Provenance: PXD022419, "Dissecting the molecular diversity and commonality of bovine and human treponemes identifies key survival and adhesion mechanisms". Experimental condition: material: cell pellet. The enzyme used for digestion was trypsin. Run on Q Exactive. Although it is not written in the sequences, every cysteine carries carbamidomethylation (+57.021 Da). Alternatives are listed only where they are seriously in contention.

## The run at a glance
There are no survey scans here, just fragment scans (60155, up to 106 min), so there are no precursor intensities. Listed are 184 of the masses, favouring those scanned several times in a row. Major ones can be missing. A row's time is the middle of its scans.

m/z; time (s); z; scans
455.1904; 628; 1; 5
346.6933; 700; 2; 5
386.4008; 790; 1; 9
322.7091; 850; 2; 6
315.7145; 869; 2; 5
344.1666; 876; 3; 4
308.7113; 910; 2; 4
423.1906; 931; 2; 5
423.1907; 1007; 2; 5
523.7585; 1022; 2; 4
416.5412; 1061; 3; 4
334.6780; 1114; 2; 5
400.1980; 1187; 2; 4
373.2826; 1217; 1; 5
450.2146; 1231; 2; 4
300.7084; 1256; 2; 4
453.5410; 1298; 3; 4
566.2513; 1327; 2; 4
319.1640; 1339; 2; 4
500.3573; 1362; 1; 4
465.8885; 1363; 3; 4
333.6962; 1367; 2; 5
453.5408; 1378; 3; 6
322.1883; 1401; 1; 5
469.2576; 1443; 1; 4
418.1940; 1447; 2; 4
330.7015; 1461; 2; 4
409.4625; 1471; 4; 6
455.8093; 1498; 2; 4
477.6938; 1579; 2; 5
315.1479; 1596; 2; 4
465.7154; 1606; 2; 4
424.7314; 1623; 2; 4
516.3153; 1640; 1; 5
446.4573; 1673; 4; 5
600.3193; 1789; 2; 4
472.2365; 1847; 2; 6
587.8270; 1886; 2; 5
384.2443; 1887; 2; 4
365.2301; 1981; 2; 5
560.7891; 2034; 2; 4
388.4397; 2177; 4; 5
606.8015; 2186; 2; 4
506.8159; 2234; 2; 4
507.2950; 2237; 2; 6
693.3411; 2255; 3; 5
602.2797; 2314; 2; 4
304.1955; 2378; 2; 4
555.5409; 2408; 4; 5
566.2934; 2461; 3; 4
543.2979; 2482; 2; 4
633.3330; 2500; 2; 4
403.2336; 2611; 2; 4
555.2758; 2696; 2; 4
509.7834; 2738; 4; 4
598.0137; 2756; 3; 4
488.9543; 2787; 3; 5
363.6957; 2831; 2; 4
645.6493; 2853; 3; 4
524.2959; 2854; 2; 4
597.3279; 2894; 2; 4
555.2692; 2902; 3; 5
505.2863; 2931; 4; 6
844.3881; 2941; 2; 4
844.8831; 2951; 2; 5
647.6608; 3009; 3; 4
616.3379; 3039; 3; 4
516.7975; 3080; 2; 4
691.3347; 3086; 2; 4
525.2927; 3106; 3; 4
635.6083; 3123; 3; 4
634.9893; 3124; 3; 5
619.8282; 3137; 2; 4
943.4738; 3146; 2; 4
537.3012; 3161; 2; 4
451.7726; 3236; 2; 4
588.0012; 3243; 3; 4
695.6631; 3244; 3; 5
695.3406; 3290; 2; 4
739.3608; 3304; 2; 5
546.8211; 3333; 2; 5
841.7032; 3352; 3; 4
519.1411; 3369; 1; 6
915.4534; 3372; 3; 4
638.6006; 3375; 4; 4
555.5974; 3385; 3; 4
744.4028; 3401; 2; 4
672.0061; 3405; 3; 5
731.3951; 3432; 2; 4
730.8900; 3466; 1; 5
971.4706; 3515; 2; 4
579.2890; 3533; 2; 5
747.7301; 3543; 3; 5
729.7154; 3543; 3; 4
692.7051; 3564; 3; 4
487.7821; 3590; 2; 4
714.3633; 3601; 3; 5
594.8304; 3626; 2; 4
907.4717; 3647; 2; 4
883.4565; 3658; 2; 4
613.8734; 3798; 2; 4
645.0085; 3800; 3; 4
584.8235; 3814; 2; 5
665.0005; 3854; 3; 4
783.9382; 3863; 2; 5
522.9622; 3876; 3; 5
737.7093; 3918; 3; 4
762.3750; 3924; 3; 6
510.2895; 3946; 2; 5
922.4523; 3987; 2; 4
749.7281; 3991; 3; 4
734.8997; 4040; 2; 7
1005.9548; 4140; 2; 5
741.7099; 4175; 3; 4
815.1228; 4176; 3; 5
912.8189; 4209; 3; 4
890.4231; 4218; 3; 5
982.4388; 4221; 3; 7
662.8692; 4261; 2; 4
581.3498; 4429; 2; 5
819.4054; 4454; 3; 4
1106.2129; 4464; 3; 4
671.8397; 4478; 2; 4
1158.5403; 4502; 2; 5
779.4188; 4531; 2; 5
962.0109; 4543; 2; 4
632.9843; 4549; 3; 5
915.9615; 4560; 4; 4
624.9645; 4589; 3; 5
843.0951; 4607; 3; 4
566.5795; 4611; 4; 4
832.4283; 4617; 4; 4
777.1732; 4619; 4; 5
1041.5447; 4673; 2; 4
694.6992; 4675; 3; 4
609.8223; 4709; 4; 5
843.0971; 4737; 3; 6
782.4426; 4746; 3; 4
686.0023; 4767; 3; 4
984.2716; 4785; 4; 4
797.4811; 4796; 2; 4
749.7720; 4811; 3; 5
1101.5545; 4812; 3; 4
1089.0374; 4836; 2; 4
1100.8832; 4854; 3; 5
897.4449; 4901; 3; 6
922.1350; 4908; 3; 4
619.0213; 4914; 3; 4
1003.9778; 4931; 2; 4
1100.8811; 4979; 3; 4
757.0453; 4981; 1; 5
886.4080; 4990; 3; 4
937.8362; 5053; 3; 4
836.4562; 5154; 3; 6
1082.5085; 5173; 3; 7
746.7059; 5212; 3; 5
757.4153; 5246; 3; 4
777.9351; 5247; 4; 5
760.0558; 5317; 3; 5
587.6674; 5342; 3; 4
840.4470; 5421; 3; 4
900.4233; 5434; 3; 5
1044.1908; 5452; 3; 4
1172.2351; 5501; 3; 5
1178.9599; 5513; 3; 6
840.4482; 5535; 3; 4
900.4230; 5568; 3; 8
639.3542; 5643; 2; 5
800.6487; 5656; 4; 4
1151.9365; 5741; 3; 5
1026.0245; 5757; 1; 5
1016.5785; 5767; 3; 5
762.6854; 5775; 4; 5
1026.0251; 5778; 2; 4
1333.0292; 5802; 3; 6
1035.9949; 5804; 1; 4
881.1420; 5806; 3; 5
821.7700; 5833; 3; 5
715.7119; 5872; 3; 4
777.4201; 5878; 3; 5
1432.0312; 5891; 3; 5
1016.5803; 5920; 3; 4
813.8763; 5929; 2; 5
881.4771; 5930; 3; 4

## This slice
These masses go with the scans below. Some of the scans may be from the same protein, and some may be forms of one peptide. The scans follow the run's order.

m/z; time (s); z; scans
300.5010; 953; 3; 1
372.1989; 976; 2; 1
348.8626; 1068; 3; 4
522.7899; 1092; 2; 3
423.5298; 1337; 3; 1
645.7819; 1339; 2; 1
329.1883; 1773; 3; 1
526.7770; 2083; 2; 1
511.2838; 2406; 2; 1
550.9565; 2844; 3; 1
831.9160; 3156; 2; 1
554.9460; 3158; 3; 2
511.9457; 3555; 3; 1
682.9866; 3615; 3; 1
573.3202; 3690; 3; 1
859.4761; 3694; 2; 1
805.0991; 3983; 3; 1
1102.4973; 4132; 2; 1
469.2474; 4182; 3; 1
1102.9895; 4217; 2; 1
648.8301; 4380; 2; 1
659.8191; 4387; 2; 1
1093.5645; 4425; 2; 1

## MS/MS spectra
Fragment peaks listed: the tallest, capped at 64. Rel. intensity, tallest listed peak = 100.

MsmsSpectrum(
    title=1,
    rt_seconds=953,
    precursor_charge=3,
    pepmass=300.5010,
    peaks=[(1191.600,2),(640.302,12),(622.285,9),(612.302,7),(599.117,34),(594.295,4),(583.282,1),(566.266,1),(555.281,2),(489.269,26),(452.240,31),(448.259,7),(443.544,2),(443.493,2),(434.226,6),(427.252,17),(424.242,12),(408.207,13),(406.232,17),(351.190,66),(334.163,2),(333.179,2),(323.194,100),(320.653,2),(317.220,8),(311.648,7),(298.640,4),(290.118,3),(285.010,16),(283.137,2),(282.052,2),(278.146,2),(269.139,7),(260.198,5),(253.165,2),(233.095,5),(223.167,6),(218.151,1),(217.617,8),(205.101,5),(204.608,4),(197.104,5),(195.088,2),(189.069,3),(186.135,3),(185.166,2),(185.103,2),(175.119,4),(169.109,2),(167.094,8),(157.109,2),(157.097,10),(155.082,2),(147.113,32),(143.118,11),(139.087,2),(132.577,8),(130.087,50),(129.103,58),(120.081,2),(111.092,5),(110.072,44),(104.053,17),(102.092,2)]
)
Likeliest peptide: RGHTMGLK
ID confidence: 99%
Fragment assignments: imm M at 104.053 | imm H at 110.072 | y1-H2O at 129.103 | y1-NH3 at 130.087 | y1 at 147.113 | b3-H2O^2+ at 167.094 | a2 at 186.135 | internal-MG at 189.069 | internal-GH at 195.088 | b2-NH3 at 197.104 | internal-TM-CO at 205.101 | b4-H2O^2+ at 217.617 | internal-TM at 233.095 | y2 at 260.198 | b5-H2O^2+ at 283.137 | internal-TMG at 290.118 | b6-H2O^2+ at 311.648 | y3 at 317.220 | b6^2+ at 320.653 | a3 at 323.194 | b3-H2O at 333.179 | b3-NH3 at 334.163 | b3 at 351.190 | a4 at 424.242 | b4-H2O at 434.226 | y4 at 448.259 | b4 at 452.240 | a5 at 555.281 | b5 at 583.282 | a6 at 612.302 | b6-H2O at 622.285 | b6 at 640.302

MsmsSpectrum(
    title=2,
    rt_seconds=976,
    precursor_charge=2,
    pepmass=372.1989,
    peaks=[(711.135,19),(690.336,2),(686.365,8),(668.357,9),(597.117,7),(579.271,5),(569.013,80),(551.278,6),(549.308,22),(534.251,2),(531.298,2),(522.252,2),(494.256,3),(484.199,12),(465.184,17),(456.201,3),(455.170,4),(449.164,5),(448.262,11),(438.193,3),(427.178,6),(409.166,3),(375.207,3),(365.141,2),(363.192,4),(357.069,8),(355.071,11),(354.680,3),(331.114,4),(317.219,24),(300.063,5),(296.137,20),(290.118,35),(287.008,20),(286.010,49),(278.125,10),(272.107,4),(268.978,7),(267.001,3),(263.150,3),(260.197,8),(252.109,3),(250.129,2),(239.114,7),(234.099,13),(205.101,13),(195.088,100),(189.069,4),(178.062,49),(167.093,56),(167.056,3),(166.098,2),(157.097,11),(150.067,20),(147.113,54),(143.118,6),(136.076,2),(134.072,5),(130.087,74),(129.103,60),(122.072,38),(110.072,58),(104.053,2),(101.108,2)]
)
Relative to scan 1, the neutral mass is about 156.10 Da lighter. Recurring here: that scan's y1, y2, y3 and y4. Shifted by that mass: scan 1's b3 to 195.088 (b2 here), b4 to 296.137 (b3 here), b5 to 427.178 (b4 here), b6 to 484.199 (b5 here).
Likeliest peptide: GHTMGLK
ID confidence: 99%
Fragment assignments: imm K at 101.108 | imm M at 104.053 | imm H at 110.072 | y1-H2O at 129.103 | y1-NH3 at 130.087 | y1 at 147.113 | a2 at 167.093 | internal-MG at 189.069 | b2 at 195.088 | internal-HT at 239.114 | y2 at 260.197 | internal-TMG-H2O at 272.107 | b3-H2O at 278.125 | internal-TMG at 290.118 | b3 at 296.137 | y3 at 317.219 | precursor-H2O^2+ at 363.192 | b4-H2O at 409.166 | b4 at 427.178 | y4 at 448.262 | a5 at 456.201 | b5 at 484.199 | y5-H2O at 531.298 | y5 at 549.308 | b6-H2O at 579.271 | y6-H2O at 668.357 | y6 at 686.365

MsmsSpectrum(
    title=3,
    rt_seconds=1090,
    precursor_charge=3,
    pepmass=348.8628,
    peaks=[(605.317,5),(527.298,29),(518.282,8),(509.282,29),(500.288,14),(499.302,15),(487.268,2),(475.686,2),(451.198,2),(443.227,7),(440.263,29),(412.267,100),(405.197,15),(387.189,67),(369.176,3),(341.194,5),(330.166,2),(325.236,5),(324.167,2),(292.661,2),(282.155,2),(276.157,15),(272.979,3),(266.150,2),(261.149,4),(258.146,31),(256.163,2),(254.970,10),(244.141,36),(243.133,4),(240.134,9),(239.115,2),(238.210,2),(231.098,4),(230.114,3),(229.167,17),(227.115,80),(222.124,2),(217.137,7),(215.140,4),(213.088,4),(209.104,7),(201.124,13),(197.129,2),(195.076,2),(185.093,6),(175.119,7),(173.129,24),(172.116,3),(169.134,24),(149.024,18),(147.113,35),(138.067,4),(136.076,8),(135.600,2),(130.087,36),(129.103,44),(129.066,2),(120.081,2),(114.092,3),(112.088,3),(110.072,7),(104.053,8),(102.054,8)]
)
Likeliest peptide: SRPVSIEEK
ID confidence: 99%
Fragment assignments: imm E at 102.054 | imm R-NH3 at 112.088 | y1-H2O at 129.103 | y1-NH3 at 130.087 | y1 at 147.113 | internal-PV-CO at 169.134 | internal-SI-CO at 173.129 | internal-PV at 197.129 | internal-SI at 201.124 | internal-IE-CO at 215.140 | b2-NH3 at 227.115 | internal-IE at 243.133 | b2 at 244.141 | y2-H2O at 258.146 | y2 at 276.157 | b3-NH3 at 324.167 | internal-SIE at 330.166 | b3 at 341.194 | y3-H2O at 387.189 | y3 at 405.197 | a4 at 412.267 | b4 at 440.263 | a5 at 499.302 | b5-H2O at 509.282 | y4 at 518.282 | b5 at 527.298 | y5 at 605.317

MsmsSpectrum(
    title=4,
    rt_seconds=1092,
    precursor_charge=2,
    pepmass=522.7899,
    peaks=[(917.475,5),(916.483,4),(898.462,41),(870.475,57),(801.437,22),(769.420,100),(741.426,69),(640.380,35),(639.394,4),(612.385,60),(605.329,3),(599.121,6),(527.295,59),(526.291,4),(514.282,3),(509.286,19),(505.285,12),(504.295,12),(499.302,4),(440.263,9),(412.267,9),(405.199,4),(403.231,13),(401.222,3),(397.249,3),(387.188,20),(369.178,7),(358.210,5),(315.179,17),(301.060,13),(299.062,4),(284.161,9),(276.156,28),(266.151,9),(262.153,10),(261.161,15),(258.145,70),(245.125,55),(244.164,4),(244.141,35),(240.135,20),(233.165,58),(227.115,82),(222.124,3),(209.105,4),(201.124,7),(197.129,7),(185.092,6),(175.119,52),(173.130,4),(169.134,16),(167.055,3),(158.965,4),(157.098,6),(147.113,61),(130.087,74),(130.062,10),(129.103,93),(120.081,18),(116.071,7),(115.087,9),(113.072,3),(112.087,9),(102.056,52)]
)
The same neutral mass as scan 3, at another charge and at about the same time. The peaks in common include that scan's b2, b4, b5, y1, y2 and y3.
Likeliest peptide: SRPVSIEEK
ID confidence: 99%
Fragment assignments: imm E at 102.056 | imm R-NH3 at 112.087 | y1-H2O at 129.103 | y1-NH3 at 130.087 | y1 at 147.113 | internal-PV-CO at 169.134 | internal-SI-CO at 173.130 | internal-PV at 197.129 | internal-SI at 201.124 | b2-NH3 at 227.115 | b2 at 244.141 | y2-H2O at 258.145 | internal-PVS-H2O at 266.151 | y2 at 276.156 | internal-PVS at 284.161 | y3-H2O at 387.188 | y7^2+ at 401.222 | y3 at 405.199 | a4 at 412.267 | b4 at 440.263 | a5 at 499.302 | b5-H2O at 509.286 | internal-PVSIE at 526.291 | b5 at 527.295 | a6 at 612.385 | b6 at 640.380 | a7 at 741.426 | b7 at 769.420 | y7 at 801.437 | a8 at 870.475 | b8 at 898.462

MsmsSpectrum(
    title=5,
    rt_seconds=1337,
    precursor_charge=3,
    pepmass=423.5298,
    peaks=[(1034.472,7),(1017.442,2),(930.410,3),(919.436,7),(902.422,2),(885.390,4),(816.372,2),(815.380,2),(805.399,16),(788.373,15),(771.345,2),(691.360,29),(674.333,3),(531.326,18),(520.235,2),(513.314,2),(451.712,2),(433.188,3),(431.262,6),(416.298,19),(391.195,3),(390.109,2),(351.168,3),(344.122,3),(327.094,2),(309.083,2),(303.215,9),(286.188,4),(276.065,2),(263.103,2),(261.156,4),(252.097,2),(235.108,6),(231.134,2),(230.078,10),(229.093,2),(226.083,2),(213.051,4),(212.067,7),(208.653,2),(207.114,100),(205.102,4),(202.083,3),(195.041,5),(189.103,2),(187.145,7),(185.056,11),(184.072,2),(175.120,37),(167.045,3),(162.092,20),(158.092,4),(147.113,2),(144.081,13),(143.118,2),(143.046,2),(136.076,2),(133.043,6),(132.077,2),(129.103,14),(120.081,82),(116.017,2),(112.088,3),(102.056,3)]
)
Likeliest peptide: SFDNNCDLKR
ID confidence: 99%
Fragment assignments: imm R-NH3 at 112.088 | imm F at 120.081 | imm C(cam) at 133.043 | y1-NH3 at 158.092 | y1 at 175.120 | internal-DN-CO at 202.083 | a2 at 207.114 | y3^2+ at 208.653 | internal-NN at 229.093 | internal-DN at 230.078 | b2 at 235.108 | internal-FD at 263.103 | internal-CD at 276.065 | y2-NH3 at 286.188 | y2 at 303.215 | internal-DNN at 344.122 | internal-NCD at 390.109 | y3 at 416.298 | y7-NH3^2+ at 451.712 | y4-H2O at 513.314 | y4 at 531.326 | y5-NH3 at 674.333 | y5 at 691.360 | y6-NH3 at 788.373 | y6 at 805.399 | y7-NH3 at 902.422 | y7 at 919.436 | y8-NH3 at 1017.442 | y8 at 1034.472

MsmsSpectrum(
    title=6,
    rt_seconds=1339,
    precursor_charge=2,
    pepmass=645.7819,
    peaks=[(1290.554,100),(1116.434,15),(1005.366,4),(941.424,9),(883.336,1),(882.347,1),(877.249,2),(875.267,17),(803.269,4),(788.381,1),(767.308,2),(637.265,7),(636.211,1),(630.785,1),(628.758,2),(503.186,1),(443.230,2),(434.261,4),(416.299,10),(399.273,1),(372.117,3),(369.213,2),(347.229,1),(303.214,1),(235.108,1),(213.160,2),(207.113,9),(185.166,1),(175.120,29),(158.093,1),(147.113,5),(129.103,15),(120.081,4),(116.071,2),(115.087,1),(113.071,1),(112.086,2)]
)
Compared with scan 5, the neutral mass is about 21.98 Da heavier. Shared peaks include scan 5's b2, y1, y2 and y3. Moved by the same mass: scan 5's y7 to 941.424.
Likeliest peptide: SFDNNCDLKR plus a sodium ion in place of a proton (+21.982 Da), site not determined
ID confidence: 90%
Fragment assignments: imm R-NH3 at 112.086 | imm F at 120.081 | y1-NH3 at 158.093 | y1 at 175.120 | a2 at 207.113 | b2 at 235.108 | y2 at 303.214 | y3-NH3 at 399.273 | y3 at 416.299 | precursor-NH3^2+ at 637.265 | b7 at 875.267 | y7 at 941.424 | b9 at 1116.434 | precursor at 1290.554

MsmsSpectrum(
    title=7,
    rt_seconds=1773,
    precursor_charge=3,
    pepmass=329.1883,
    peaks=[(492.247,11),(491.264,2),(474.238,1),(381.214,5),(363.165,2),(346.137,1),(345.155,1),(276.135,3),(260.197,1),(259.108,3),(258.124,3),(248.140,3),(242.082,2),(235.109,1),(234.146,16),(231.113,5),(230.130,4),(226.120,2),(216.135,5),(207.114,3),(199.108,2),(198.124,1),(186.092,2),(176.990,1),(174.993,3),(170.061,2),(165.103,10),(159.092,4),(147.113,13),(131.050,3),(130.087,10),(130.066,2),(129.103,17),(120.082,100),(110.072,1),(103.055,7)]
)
Likeliest peptide: KNPEWALK
ID confidence: 90%
Fragment assignments: y1-H2O at 129.103 | y1-NH3 at 130.087 | y1 at 147.113 | imm W at 159.092 | b2-NH3 at 226.120 | y2 at 260.197

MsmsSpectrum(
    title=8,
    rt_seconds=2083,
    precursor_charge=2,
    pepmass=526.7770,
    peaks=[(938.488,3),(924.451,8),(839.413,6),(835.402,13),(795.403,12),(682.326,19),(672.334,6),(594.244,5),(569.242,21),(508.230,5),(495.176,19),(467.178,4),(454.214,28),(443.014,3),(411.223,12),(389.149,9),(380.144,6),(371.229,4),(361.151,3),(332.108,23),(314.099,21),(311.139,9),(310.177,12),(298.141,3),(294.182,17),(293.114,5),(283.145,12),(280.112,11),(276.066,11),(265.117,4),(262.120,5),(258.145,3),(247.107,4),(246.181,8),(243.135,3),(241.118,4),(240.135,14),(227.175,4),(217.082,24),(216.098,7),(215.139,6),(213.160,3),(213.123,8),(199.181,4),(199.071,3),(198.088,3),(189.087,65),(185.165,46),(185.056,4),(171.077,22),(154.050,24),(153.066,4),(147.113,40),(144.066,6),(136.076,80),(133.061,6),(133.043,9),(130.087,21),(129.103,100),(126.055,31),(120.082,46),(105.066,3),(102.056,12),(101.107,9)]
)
Likeliest peptide: KEIIDCFK
ID confidence: 99%
Fragment assignments: a1 at 101.107 | imm E at 102.056 | imm F at 120.082 | y1-H2O at 129.103 | y1-NH3 at 130.087 | imm C(cam) at 133.043 | y1 at 147.113 | b2-H2O at 240.135 | b2-NH3 at 241.118 | b2 at 258.145 | y2 at 294.182 | b3 at 371.229 | internal-IDC at 389.149 | y3 at 454.214 | y4 at 569.242 | y5 at 682.326 | y6 at 795.403 | y7 at 924.451
Probable co-eluting peptide: SEYFNTYK, 2+, precursor 526.24. Ions: b2 at 217.082 | y2 at 310.177 | b3 at 380.144 | y3 at 411.223 | y5 at 672.334 | y6 at 835.402

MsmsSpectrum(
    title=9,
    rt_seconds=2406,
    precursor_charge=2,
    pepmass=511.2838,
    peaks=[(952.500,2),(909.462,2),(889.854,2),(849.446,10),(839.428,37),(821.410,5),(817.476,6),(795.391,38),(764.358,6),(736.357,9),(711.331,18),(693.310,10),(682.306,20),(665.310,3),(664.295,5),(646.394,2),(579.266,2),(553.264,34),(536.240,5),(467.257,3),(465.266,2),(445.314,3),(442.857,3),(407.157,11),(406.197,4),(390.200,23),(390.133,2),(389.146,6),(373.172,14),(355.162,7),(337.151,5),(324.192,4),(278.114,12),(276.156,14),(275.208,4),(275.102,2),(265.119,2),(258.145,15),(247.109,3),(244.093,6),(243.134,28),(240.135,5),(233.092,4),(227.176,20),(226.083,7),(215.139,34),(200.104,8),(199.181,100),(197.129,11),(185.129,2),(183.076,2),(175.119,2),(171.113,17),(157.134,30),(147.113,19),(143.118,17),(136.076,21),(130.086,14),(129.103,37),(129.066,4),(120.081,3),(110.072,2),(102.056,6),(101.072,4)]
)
Likeliest peptide: LILEYNEK
ID confidence: 99%
Fragment assignments: imm E at 102.056 | y1-H2O at 129.103 | y1-NH3 at 130.086 | imm Y at 136.076 | y1 at 147.113 | a2 at 199.181 | internal-LE-CO at 215.139 | internal-NE-H2O at 226.083 | b2 at 227.176 | internal-LE at 243.134 | internal-NE at 244.093 | y2-H2O at 258.145 | y2 at 276.156 | internal-YN at 278.114 | y3-NH3 at 373.172 | internal-EYN-H2O at 389.146 | y3 at 390.200 | internal-LEY at 406.197 | internal-EYN at 407.157 | y4-NH3 at 536.240 | y4 at 553.264 | y5-H2O at 664.295 | y5 at 682.306 | y6 at 795.391

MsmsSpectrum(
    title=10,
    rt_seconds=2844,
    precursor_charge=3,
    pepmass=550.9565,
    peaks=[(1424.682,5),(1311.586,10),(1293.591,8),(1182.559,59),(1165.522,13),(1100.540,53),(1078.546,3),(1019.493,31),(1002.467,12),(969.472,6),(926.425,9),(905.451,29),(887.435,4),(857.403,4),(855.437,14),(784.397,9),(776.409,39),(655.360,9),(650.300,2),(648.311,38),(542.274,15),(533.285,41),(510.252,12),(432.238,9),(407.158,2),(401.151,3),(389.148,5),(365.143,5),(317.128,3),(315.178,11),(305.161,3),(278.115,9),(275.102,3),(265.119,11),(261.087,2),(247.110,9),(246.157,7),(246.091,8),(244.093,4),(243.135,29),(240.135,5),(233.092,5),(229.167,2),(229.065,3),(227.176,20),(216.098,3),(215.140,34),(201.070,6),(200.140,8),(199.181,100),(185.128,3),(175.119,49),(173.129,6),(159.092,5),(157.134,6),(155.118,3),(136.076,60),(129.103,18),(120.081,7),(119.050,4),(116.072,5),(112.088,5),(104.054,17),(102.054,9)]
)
Relative to scan 9, the neutral mass is about 629.29 Da heavier. Shared peaks include that scan's b2. Moved by the same mass: scan 9's y1 to 776.409 (y6 here), y2 to 905.451 (y7 here), y3 to 1019.493 (y8 here), y4 to 1182.559 (y9 here), y6 to 1424.682 (y11 here).
Likeliest peptide: LILEYNEKDTWAR
ID confidence: 99%
Fragment assignments: imm E at 102.054 | imm R-NH3 at 112.088 | imm Y at 136.076 | imm W at 159.092 | y1 at 175.119 | a2 at 199.181 | internal-LE-CO at 215.140 | internal-NE-CO at 216.098 | b2 at 227.176 | internal-LE at 243.135 | internal-NE at 244.093 | y2 at 246.157 | internal-YN at 278.115 | internal-EYN-H2O at 389.148 | internal-EYN at 407.158 | y3 at 432.238 | y8^2+ at 510.252 | y4 at 533.285 | y5 at 648.311 | y6 at 776.409 | y7-H2O at 887.435 | y7 at 905.451 | y8-NH3 at 1002.467 | y8 at 1019.493 | y9-NH3 at 1165.522 | y9 at 1182.559 | y10-H2O at 1293.591 | y11 at 1424.682
Probable co-eluting peptide: MNAELGYFR, 2+, precursor 550.77. Ions: b2 at 246.091 | b3 at 317.128 | y4 at 542.274 | y5 at 655.360 | y6 at 784.397 | y7 at 855.437

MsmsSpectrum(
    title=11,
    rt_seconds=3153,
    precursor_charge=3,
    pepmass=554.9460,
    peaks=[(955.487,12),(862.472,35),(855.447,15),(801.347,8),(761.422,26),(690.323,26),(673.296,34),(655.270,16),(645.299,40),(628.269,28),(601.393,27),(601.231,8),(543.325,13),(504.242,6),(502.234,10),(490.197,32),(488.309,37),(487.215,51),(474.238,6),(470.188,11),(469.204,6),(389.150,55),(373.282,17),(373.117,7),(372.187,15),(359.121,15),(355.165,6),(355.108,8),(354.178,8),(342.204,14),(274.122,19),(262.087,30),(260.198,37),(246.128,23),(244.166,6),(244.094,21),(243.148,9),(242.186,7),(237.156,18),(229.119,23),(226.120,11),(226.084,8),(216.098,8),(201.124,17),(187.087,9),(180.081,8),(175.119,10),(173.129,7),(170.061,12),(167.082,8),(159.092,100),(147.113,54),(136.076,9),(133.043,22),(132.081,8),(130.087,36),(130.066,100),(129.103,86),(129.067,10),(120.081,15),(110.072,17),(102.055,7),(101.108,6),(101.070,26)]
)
Likeliest peptide: KNEDWQTCIDILK
ID confidence: 99%
Fragment assignments: imm Q at 101.070 | a1 at 101.108 | imm E at 102.055 | y1-H2O at 129.103 | y1-NH3 at 130.087 | imm C(cam) at 133.043 | y1 at 147.113 | imm W at 159.092 | b2-NH3 at 226.120 | y2-H2O at 242.186 | b2 at 243.148 | y2 at 260.198 | internal-IDI at 342.204 | b3-H2O at 354.178 | b3-NH3 at 355.165 | internal-NED at 359.121 | b3 at 372.187 | y3 at 373.282 | internal-CID at 389.150 | b4-H2O at 469.204 | b4-NH3 at 470.188 | b4 at 487.215 | y4 at 488.309 | internal-TCID at 490.197 | internal-CIDI at 502.234 | y5 at 601.393 | a5 at 645.299 | b5 at 673.296 | y6 at 761.422 | b6 at 801.347 | y7 at 862.472

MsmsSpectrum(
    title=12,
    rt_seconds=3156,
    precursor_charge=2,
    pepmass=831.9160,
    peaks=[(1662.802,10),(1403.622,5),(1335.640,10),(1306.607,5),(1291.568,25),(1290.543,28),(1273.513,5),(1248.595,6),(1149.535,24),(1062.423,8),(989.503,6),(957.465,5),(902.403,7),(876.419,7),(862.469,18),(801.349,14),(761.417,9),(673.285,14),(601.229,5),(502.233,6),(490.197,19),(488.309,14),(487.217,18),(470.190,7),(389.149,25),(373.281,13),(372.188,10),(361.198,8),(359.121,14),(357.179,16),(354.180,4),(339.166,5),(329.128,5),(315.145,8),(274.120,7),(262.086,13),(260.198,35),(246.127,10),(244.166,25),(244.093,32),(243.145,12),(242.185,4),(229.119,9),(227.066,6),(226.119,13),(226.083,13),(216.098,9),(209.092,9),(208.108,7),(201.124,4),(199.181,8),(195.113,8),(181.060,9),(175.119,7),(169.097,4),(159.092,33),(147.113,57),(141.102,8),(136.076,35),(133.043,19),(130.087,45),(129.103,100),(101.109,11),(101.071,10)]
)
The same neutral mass as scan 11, at another charge and at about the same time. Shared peaks include scan 11's b5, b6, y1, y2, y3, y4, y6 and y7.
Likeliest peptide: KNEDWQTCIDILK
ID confidence: 99%
Fragment assignments: imm Q at 101.071 | a1 at 101.109 | y1-H2O at 129.103 | y1-NH3 at 130.087 | imm C(cam) at 133.043 | y1 at 147.113 | imm W at 159.092 | internal-ID-CO at 201.124 | internal-NE-CO at 216.098 | internal-NE-H2O at 226.083 | b2-NH3 at 226.119 | internal-ID at 229.119 | y2-H2O at 242.185 | b2 at 243.145 | internal-NE at 244.093 | internal-CI-CO at 246.127 | y2 at 260.198 | internal-TC at 262.086 | internal-CI at 274.120 | internal-WQ at 315.145 | b3-H2O at 354.180 | internal-NED at 359.121 | b3 at 372.188 | y3 at 373.281 | internal-CID at 389.149 | b4-NH3 at 470.190 | b4 at 487.217 | y4 at 488.309 | internal-TCID at 490.197 | internal-CIDI at 502.233 | b5 at 673.285 | y6 at 761.417 | b6 at 801.349 | y7 at 862.469 | b7 at 902.403 | b8 at 1062.423 | b10-NH3 at 1273.513 | b10 at 1290.543 | b11 at 1403.622
Probable co-eluting peptide: APCSVCIETGVEWR, 2+, precursor 832.38. Ions: b2 at 169.097 | y1 at 175.119 | b3 at 329.128 | y2 at 361.198 | y7 at 876.419 | y8 at 989.503 | y9 at 1149.535 | y11 at 1335.640

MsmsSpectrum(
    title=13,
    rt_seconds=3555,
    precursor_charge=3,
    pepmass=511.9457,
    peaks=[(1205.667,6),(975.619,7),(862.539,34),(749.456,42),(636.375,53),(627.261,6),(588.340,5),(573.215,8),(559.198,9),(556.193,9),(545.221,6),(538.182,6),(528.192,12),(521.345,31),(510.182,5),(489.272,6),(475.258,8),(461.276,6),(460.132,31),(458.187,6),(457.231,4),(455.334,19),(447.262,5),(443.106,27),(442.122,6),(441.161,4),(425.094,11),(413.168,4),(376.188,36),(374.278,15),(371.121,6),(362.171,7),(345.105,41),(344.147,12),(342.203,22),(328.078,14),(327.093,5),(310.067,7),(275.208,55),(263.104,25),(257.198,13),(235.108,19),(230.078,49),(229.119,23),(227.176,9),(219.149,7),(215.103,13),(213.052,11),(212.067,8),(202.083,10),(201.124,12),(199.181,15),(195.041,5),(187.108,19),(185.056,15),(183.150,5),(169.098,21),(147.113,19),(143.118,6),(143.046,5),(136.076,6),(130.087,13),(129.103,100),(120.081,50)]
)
Likeliest peptide: VDNDDLLIDFVKK
ID confidence: 99%
Fragment assignments: imm F at 120.081 | y1-H2O at 129.103 | y1-NH3 at 130.087 | y1 at 147.113 | a2 at 187.108 | b2 at 215.103 | y2-H2O at 257.198 | y2 at 275.208 | internal-DLL at 342.203 | internal-DDL at 344.147 | internal-DND at 345.105 | internal-DFV at 362.171 | y3 at 374.278 | internal-IDF at 376.188 | internal-DDLL at 457.231 | internal-NDDL at 458.187 | internal-DNDD at 460.132 | internal-IDFV at 475.258 | internal-LIDF at 489.272 | y4 at 521.345 | b5 at 559.198 | y5 at 636.375 | y6 at 749.456 | y7 at 862.539 | y8 at 975.619 | y10 at 1205.667

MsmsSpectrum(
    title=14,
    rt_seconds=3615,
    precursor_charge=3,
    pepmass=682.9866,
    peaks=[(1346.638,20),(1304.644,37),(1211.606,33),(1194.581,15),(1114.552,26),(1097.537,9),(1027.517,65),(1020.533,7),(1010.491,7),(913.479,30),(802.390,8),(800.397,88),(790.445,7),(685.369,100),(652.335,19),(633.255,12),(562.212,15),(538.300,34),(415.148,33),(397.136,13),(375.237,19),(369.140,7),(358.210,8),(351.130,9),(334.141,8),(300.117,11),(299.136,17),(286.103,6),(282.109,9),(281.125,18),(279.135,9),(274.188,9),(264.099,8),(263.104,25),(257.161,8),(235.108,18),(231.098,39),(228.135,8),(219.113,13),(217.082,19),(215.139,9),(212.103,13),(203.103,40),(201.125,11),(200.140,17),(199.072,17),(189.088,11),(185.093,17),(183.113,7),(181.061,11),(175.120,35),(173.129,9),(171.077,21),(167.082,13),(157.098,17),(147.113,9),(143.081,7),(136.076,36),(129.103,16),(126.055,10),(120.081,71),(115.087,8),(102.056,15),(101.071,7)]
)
Likeliest peptide: ESTDFAANPSNIDFYTVR
ID confidence: 99%
Fragment assignments: a1 at 102.056 | internal-AA-CO at 115.087 | imm F at 120.081 | imm Y at 136.076 | internal-AA at 143.081 | internal-PS-CO at 157.098 | internal-PS-H2O at 167.082 | internal-TV-CO at 173.129 | y1 at 175.120 | internal-TV-H2O at 183.113 | internal-PS at 185.093 | a2 at 189.088 | b2-H2O at 199.072 | internal-NI-CO at 200.140 | internal-TV at 201.125 | internal-NP at 212.103 | b2 at 217.082 | internal-FA at 219.113 | internal-NI at 228.135 | internal-DF-CO at 235.108 | y2-NH3 at 257.161 | internal-DF at 263.104 | y2 at 274.188 | internal-NPS-H2O at 281.125 | internal-NPS at 299.136 | b3-H2O at 300.117 | internal-DFA at 334.141 | y3-NH3 at 358.210 | y3 at 375.237 | b4-H2O at 415.148 | y4 at 538.300 | b5-H2O at 562.212 | b6-H2O at 633.255 | y5 at 685.369 | y6 at 800.397 | y7 at 913.479 | y8-NH3 at 1010.491 | y8 at 1027.517 | y9-NH3 at 1097.537 | y9 at 1114.552 | y10-NH3 at 1194.581 | y10 at 1211.606

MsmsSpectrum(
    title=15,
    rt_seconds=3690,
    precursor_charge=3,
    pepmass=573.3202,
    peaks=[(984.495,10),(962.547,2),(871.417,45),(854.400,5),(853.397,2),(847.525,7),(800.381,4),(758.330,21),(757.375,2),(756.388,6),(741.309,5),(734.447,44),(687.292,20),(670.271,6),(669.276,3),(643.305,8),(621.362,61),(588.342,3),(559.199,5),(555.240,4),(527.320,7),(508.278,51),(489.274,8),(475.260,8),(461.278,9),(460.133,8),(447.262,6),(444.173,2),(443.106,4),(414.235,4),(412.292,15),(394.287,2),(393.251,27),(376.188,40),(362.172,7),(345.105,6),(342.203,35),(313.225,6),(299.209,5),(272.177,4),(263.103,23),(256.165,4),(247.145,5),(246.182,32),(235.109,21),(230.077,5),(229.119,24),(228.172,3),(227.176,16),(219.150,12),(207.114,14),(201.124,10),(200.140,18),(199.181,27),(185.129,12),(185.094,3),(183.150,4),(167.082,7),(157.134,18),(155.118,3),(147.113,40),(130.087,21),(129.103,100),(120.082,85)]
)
Likeliest peptide: IAKVDNDDLLIDFVK
ID confidence: 99%
Fragment assignments: imm F at 120.082 | y1-H2O at 129.103 | y1-NH3 at 130.087 | y1 at 147.113 | a2 at 157.134 | b2 at 185.129 | internal-LL-CO at 199.181 | internal-AK at 200.140 | internal-DL-CO at 201.124 | internal-FV-CO at 219.150 | internal-LL at 227.176 | y2-H2O at 228.172 | internal-DL at 229.119 | internal-DN at 230.077 | internal-DF-CO at 235.109 | y2 at 246.182 | internal-FV at 247.145 | internal-DF at 263.103 | internal-AKV at 299.209 | b3 at 313.225 | internal-DLL at 342.203 | internal-DND at 345.105 | internal-DFV at 362.172 | internal-IDF at 376.188 | y3 at 393.251 | b4 at 412.292 | internal-AKVD at 414.235 | internal-VDND at 444.173 | internal-DNDD at 460.133 | internal-LIDF at 489.274 | y4 at 508.278 | b5 at 527.320 | y5 at 621.362 | y6 at 734.447 | b7 at 756.388 | y7 at 847.525 | b8 at 871.417 | b9 at 984.495

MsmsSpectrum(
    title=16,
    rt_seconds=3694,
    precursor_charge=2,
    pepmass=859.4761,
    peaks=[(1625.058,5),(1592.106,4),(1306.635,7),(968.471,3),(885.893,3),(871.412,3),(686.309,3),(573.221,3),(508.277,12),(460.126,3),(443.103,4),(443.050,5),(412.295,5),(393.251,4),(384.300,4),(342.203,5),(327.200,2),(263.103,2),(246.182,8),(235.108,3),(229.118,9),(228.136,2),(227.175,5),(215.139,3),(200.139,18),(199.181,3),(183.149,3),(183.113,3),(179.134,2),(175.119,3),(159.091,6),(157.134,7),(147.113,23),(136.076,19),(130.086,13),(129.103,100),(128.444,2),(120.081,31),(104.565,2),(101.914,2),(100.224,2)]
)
The same neutral mass as scan 15, in a different charge state and at about the same time. The peaks in common include that scan's b4, b8, y1, y2, y3 and y4.
Likeliest peptide: IAKVDNDDLLIDFVK
ID confidence: 90%
Fragment assignments: imm F at 120.081 | y1-H2O at 129.103 | y1-NH3 at 130.086 | y1 at 147.113 | a2 at 157.134 | y2 at 246.182 | internal-DLL at 342.203 | a4 at 384.300 | y3 at 393.251 | b4 at 412.295 | y4 at 508.277 | b8 at 871.412 | y11 at 1306.635

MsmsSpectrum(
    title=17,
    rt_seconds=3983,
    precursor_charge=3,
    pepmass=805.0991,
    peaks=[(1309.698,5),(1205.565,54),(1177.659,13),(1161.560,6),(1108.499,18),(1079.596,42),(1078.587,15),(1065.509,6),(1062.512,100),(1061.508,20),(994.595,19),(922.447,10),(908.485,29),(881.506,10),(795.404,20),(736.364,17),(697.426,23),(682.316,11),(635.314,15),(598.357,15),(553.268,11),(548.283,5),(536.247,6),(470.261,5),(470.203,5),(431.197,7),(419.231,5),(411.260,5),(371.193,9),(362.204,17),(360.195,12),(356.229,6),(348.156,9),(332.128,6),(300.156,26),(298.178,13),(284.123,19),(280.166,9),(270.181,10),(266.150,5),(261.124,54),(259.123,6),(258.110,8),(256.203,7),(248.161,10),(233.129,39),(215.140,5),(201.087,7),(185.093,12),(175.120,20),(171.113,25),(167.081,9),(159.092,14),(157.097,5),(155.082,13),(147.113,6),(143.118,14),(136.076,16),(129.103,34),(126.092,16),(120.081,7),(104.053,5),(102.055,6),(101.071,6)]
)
Likeliest peptide: VKQEIVPSLLTPGEWTSWNTK
ID confidence: 99%
Fragment assignments: imm Q at 101.071 | imm E at 102.055 | y1-H2O at 129.103 | y1 at 147.113 | imm W at 159.092 | y2 at 248.161 | internal-PSL-H2O at 280.166 | internal-PGE at 284.123 | internal-PSL at 298.178 | b3 at 356.229 | y3 at 362.204 | internal-QEI at 371.193 | internal-PSLL at 411.260 | internal-PGEW at 470.203 | internal-QEIV at 470.261 | y4 at 548.283 | b5 at 598.357 | y5 at 635.314 | b6 at 697.426 | y6 at 736.364 | b8 at 881.506 | y7 at 922.447 | b9 at 994.595 | y9 at 1108.499 | y10 at 1205.565

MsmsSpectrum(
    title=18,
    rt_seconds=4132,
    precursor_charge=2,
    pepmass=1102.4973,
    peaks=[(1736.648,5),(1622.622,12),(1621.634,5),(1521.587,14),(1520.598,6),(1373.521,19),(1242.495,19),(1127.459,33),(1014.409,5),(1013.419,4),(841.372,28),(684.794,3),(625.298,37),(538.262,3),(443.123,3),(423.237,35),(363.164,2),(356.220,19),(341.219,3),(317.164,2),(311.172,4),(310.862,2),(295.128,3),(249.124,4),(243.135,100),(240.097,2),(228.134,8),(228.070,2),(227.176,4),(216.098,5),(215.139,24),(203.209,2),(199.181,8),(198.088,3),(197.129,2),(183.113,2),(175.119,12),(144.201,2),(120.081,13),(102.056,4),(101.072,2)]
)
Likeliest peptide: IEILNTFMDNGDTDSDTFR
ID confidence: 99%
Fragment assignments: imm E at 102.056 | imm F at 120.081 | y1 at 175.119 | internal-NT-H2O at 198.088 | internal-IL-CO at 199.181 | a2 at 215.139 | internal-NT at 216.098 | internal-IL at 227.176 | internal-LN at 228.134 | b2 at 243.135 | internal-TF at 249.124 | internal-ILN at 341.219 | b3 at 356.220 | internal-NTF at 363.164 | y3 at 423.237 | y4 at 538.262 | y5 at 625.298 | y7 at 841.372 | y9 at 1013.419 | y10 at 1127.459 | y11 at 1242.495 | y12 at 1373.521 | y13 at 1520.598 | y14 at 1621.634

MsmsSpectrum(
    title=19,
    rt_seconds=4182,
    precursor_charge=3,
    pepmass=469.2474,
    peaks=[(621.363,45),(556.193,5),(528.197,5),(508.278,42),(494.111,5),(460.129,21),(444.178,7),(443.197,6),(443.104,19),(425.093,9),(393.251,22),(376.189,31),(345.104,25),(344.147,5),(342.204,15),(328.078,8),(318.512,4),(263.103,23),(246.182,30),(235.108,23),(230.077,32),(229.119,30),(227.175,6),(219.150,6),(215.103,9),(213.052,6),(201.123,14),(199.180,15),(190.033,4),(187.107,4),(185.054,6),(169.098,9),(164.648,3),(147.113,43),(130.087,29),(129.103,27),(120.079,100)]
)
Relative to scan 13, the neutral mass is about 128.09 Da lighter. Recurring here: that scan's b2 and y1. Moved by the same mass: that scan's y3 to 246.182 (y2 here), y4 to 393.251 (y3 here), y5 to 508.278 (y4 here), y6 to 621.363 (y5 here).
Likeliest peptide: VDNDDLLIDFVK
ID confidence: 99%
Fragment assignments: y1-H2O at 129.103 | y1-NH3 at 130.087 | y1 at 147.113 | a2 at 187.107 | internal-LL-CO at 199.180 | internal-DL-CO at 201.123 | b2 at 215.103 | internal-LL at 227.175 | internal-DL at 229.119 | internal-DN at 230.077 | internal-DF-CO at 235.108 | y2 at 246.182 | internal-DF at 263.103 | internal-DLL at 342.204 | internal-DDL at 344.147 | internal-DND at 345.104 | internal-IDF at 376.189 | y3 at 393.251 | b4 at 444.178 | internal-DNDD at 460.129 | y4 at 508.278 | y5 at 621.363

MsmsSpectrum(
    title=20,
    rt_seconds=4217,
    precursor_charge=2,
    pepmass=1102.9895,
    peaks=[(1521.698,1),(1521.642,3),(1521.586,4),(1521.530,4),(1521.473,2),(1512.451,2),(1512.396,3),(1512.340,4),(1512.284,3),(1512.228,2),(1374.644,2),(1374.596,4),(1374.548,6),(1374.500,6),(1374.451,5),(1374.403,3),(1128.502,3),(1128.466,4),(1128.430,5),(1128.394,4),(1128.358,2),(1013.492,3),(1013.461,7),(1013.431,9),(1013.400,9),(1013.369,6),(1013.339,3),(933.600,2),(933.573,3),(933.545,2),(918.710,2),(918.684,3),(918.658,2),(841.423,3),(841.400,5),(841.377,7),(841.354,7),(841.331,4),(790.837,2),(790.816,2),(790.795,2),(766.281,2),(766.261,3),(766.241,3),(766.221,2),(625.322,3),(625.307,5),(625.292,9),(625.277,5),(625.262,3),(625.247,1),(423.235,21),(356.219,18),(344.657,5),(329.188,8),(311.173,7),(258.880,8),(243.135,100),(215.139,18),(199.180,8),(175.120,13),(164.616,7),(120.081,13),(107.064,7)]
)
Relative to scan 18, this peptide measures about 0.98 Da heavier. The peaks in common include that scan's b2, b3, y1, y3, y5, y7 and y9. Moved by the same mass: that scan's y10 to 1128.430, y12 to 1374.500, y13 to 1521.586.
Likeliest peptide: IEILNTFMDN[Deamidated]GDTDSDTFR
ID confidence: 98%
Fragment assignments: imm F at 120.081 | y1 at 175.120 | a2 at 215.139 | b2 at 243.135 | b3 at 356.219 | y3 at 423.235 | y5 at 625.292 | y7 at 841.377 | y9 at 1013.431 | y10 at 1128.430 | y12 at 1374.500 | y13 at 1521.586

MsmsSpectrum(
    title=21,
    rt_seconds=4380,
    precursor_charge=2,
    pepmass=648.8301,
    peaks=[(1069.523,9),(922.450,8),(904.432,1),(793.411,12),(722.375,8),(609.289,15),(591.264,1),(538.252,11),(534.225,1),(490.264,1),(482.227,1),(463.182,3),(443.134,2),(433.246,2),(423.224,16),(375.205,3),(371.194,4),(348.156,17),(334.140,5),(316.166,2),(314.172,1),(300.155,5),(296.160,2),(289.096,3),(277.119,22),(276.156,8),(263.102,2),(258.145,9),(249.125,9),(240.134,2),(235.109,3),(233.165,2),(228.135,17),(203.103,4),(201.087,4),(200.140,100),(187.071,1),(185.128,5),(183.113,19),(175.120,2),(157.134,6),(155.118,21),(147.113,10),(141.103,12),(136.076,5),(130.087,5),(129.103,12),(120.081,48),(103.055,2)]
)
Likeliest peptide: NIFEAIADFEK
ID confidence: 99%
Fragment assignments: imm F at 120.081 | y1-H2O at 129.103 | y1-NH3 at 130.087 | y1 at 147.113 | internal-AI-CO at 157.134 | internal-AI at 185.128 | internal-AD at 187.071 | a2 at 200.140 | internal-EA at 201.087 | b2 at 228.135 | internal-DF-CO at 235.109 | internal-FE-CO at 249.125 | y2-H2O at 258.145 | internal-DF at 263.102 | y2 at 276.156 | internal-FE at 277.119 | internal-EAI-H2O at 296.160 | internal-IAD at 300.155 | internal-EAI at 314.172 | internal-ADF at 334.140 | internal-FEA at 348.156 | internal-AIAD at 371.194 | b3 at 375.205 | y3 at 423.224 | internal-ADFE at 463.182 | y4 at 538.252 | y5 at 609.289 | y6 at 722.375 | y7 at 793.411 | y8 at 922.450 | y9 at 1069.523

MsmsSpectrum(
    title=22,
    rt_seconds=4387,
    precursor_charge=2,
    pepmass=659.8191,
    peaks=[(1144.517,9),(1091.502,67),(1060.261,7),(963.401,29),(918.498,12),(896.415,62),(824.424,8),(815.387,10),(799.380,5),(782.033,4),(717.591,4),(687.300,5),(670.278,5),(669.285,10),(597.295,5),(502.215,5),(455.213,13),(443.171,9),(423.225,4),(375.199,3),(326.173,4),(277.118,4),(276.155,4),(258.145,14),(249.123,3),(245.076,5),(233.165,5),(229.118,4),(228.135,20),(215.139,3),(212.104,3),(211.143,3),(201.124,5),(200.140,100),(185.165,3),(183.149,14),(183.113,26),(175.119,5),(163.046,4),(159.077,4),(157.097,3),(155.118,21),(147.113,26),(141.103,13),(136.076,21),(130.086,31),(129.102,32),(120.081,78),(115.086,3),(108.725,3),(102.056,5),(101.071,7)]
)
Relative to scan 21, this peptide measures about 21.98 Da heavier. The peaks in common include scan 21's b2, b3, y1, y2 and y3. Moved by the same mass: that scan's y7 to 815.387, y9 to 1091.502.
Likeliest peptide: NIFEAIADFEK + a sodium ion in place of a proton (+21.982 Da) (site open)
ID confidence: 90%
Fragment assignments: imm E at 102.056 | imm F at 120.081 | y1-H2O at 129.102 | y1-NH3 at 130.086 | y1 at 147.113 | a2 at 200.140 | b2 at 228.135 | internal-FE-CO at 249.123 | y2-H2O at 258.145 | y2 at 276.155 | internal-FE at 277.118 | b3 at 375.199 | y3 at 423.225 | y7 at 815.387 | b8 at 896.415 | y9 at 1091.502

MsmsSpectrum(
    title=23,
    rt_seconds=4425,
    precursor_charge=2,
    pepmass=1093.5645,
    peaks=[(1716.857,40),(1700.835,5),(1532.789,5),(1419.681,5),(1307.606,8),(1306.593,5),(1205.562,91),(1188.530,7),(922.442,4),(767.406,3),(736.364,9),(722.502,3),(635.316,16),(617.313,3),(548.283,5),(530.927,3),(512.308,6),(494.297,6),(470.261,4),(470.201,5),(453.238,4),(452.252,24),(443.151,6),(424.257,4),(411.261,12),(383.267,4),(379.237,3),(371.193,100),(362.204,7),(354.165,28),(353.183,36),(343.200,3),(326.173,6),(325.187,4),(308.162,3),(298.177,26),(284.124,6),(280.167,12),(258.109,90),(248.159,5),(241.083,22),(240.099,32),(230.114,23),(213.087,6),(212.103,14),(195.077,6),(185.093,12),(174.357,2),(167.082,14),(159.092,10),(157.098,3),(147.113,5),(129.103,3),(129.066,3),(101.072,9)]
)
Against scan 17, the neutral mass is about 227.16 Da lighter. The peaks in common include scan 17's y1, y2, y3, y4, y5, y6, y7 and y10. Shifted by that mass: scan 17's b5 to 371.193 (b3 here), b6 to 470.261 (b4 here).
Likeliest peptide: QEIVPSLLTPGEWTSWNTK
ID confidence: 99%
Fragment assignments: a1 at 101.072 | y1-H2O at 129.103 | y1 at 147.113 | internal-PS-CO at 157.098 | imm W at 159.092 | internal-PS-H2O at 167.082 | internal-PS at 185.093 | a2 at 230.114 | b2-H2O at 240.099 | b2-NH3 at 241.083 | y2 at 248.159 | b2 at 258.109 | internal-PSL-H2O at 280.167 | internal-PGE at 284.124 | internal-PSL at 298.177 | a3 at 343.200 | b3-H2O at 353.183 | b3-NH3 at 354.165 | y3 at 362.204 | b3 at 371.193 | internal-PSLL at 411.261 | b4-H2O at 452.252 | b4-NH3 at 453.238 | internal-PGEW at 470.201 | b4 at 470.261 | internal-PSLLT at 512.308 | y4 at 548.283 | y5-H2O at 617.313 | y5 at 635.316 | y6 at 736.364 | y7 at 922.442 | y10-NH3 at 1188.530 | y10 at 1205.562 | y11 at 1306.593 | y11 isotope at 1307.606 | y12 at 1419.681 | y13 at 1532.789 | y15 at 1716.857

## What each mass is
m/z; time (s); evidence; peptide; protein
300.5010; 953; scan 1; RGHTMGLK; greA
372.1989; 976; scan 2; GHTMGLK; greA
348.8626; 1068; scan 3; SRPVSIEEK; greA
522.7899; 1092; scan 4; SRPVSIEEK; greA
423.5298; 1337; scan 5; SFDNNCDLKR; greA
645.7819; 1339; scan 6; SFDNNCDLKR + a sodium ion in place of a proton (+21.982 Da) (site open); greA
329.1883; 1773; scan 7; KNPEWALK; greA
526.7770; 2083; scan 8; KEIIDCFK; greA
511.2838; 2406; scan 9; LILEYNEK; greA
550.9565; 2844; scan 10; LILEYNEKDTWAR; greA
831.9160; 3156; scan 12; KNEDWQTCIDILK; greA
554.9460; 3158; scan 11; KNEDWQTCIDILK; greA
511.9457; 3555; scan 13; VDNDDLLIDFVKK; greA
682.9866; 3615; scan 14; ESTDFAANPSNIDFYTVR; greA
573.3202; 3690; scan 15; IAKVDNDDLLIDFVK; greA
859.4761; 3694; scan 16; IAKVDNDDLLIDFVK; greA
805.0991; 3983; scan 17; VKQEIVPSLLTPGEWTSWNTK; greA
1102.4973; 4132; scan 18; IEILNTFMDNGDTDSDTFR; greA
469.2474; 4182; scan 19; VDNDDLLIDFVK; greA
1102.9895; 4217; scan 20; IEILNTFMDN[Deamidated]GDTDSDTFR; greA
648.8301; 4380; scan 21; NIFEAIADFEK; greA
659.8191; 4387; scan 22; NIFEAIADFEK with a sodium ion in place of a proton (+21.982 Da); the site is not settled; greA
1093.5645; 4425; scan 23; QEIVPSLLTPGEWTSWNTK; greA

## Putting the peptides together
- Scans 1, 2, 3, 4, 5, 6, 7, 8, 9, 10, 11, 12, 13, 14, 15, 16, 17, 18, 19, 20, 21, 22 and 23: 17 peptides of Transcription elongation factor GreA (greA, A0A0B7GV08, Treponema phagedenis). These scans cover residues 235-268, 292-302, 322-345, 377-384, 389-419, 426-452 and 467-485 of its 893 residues.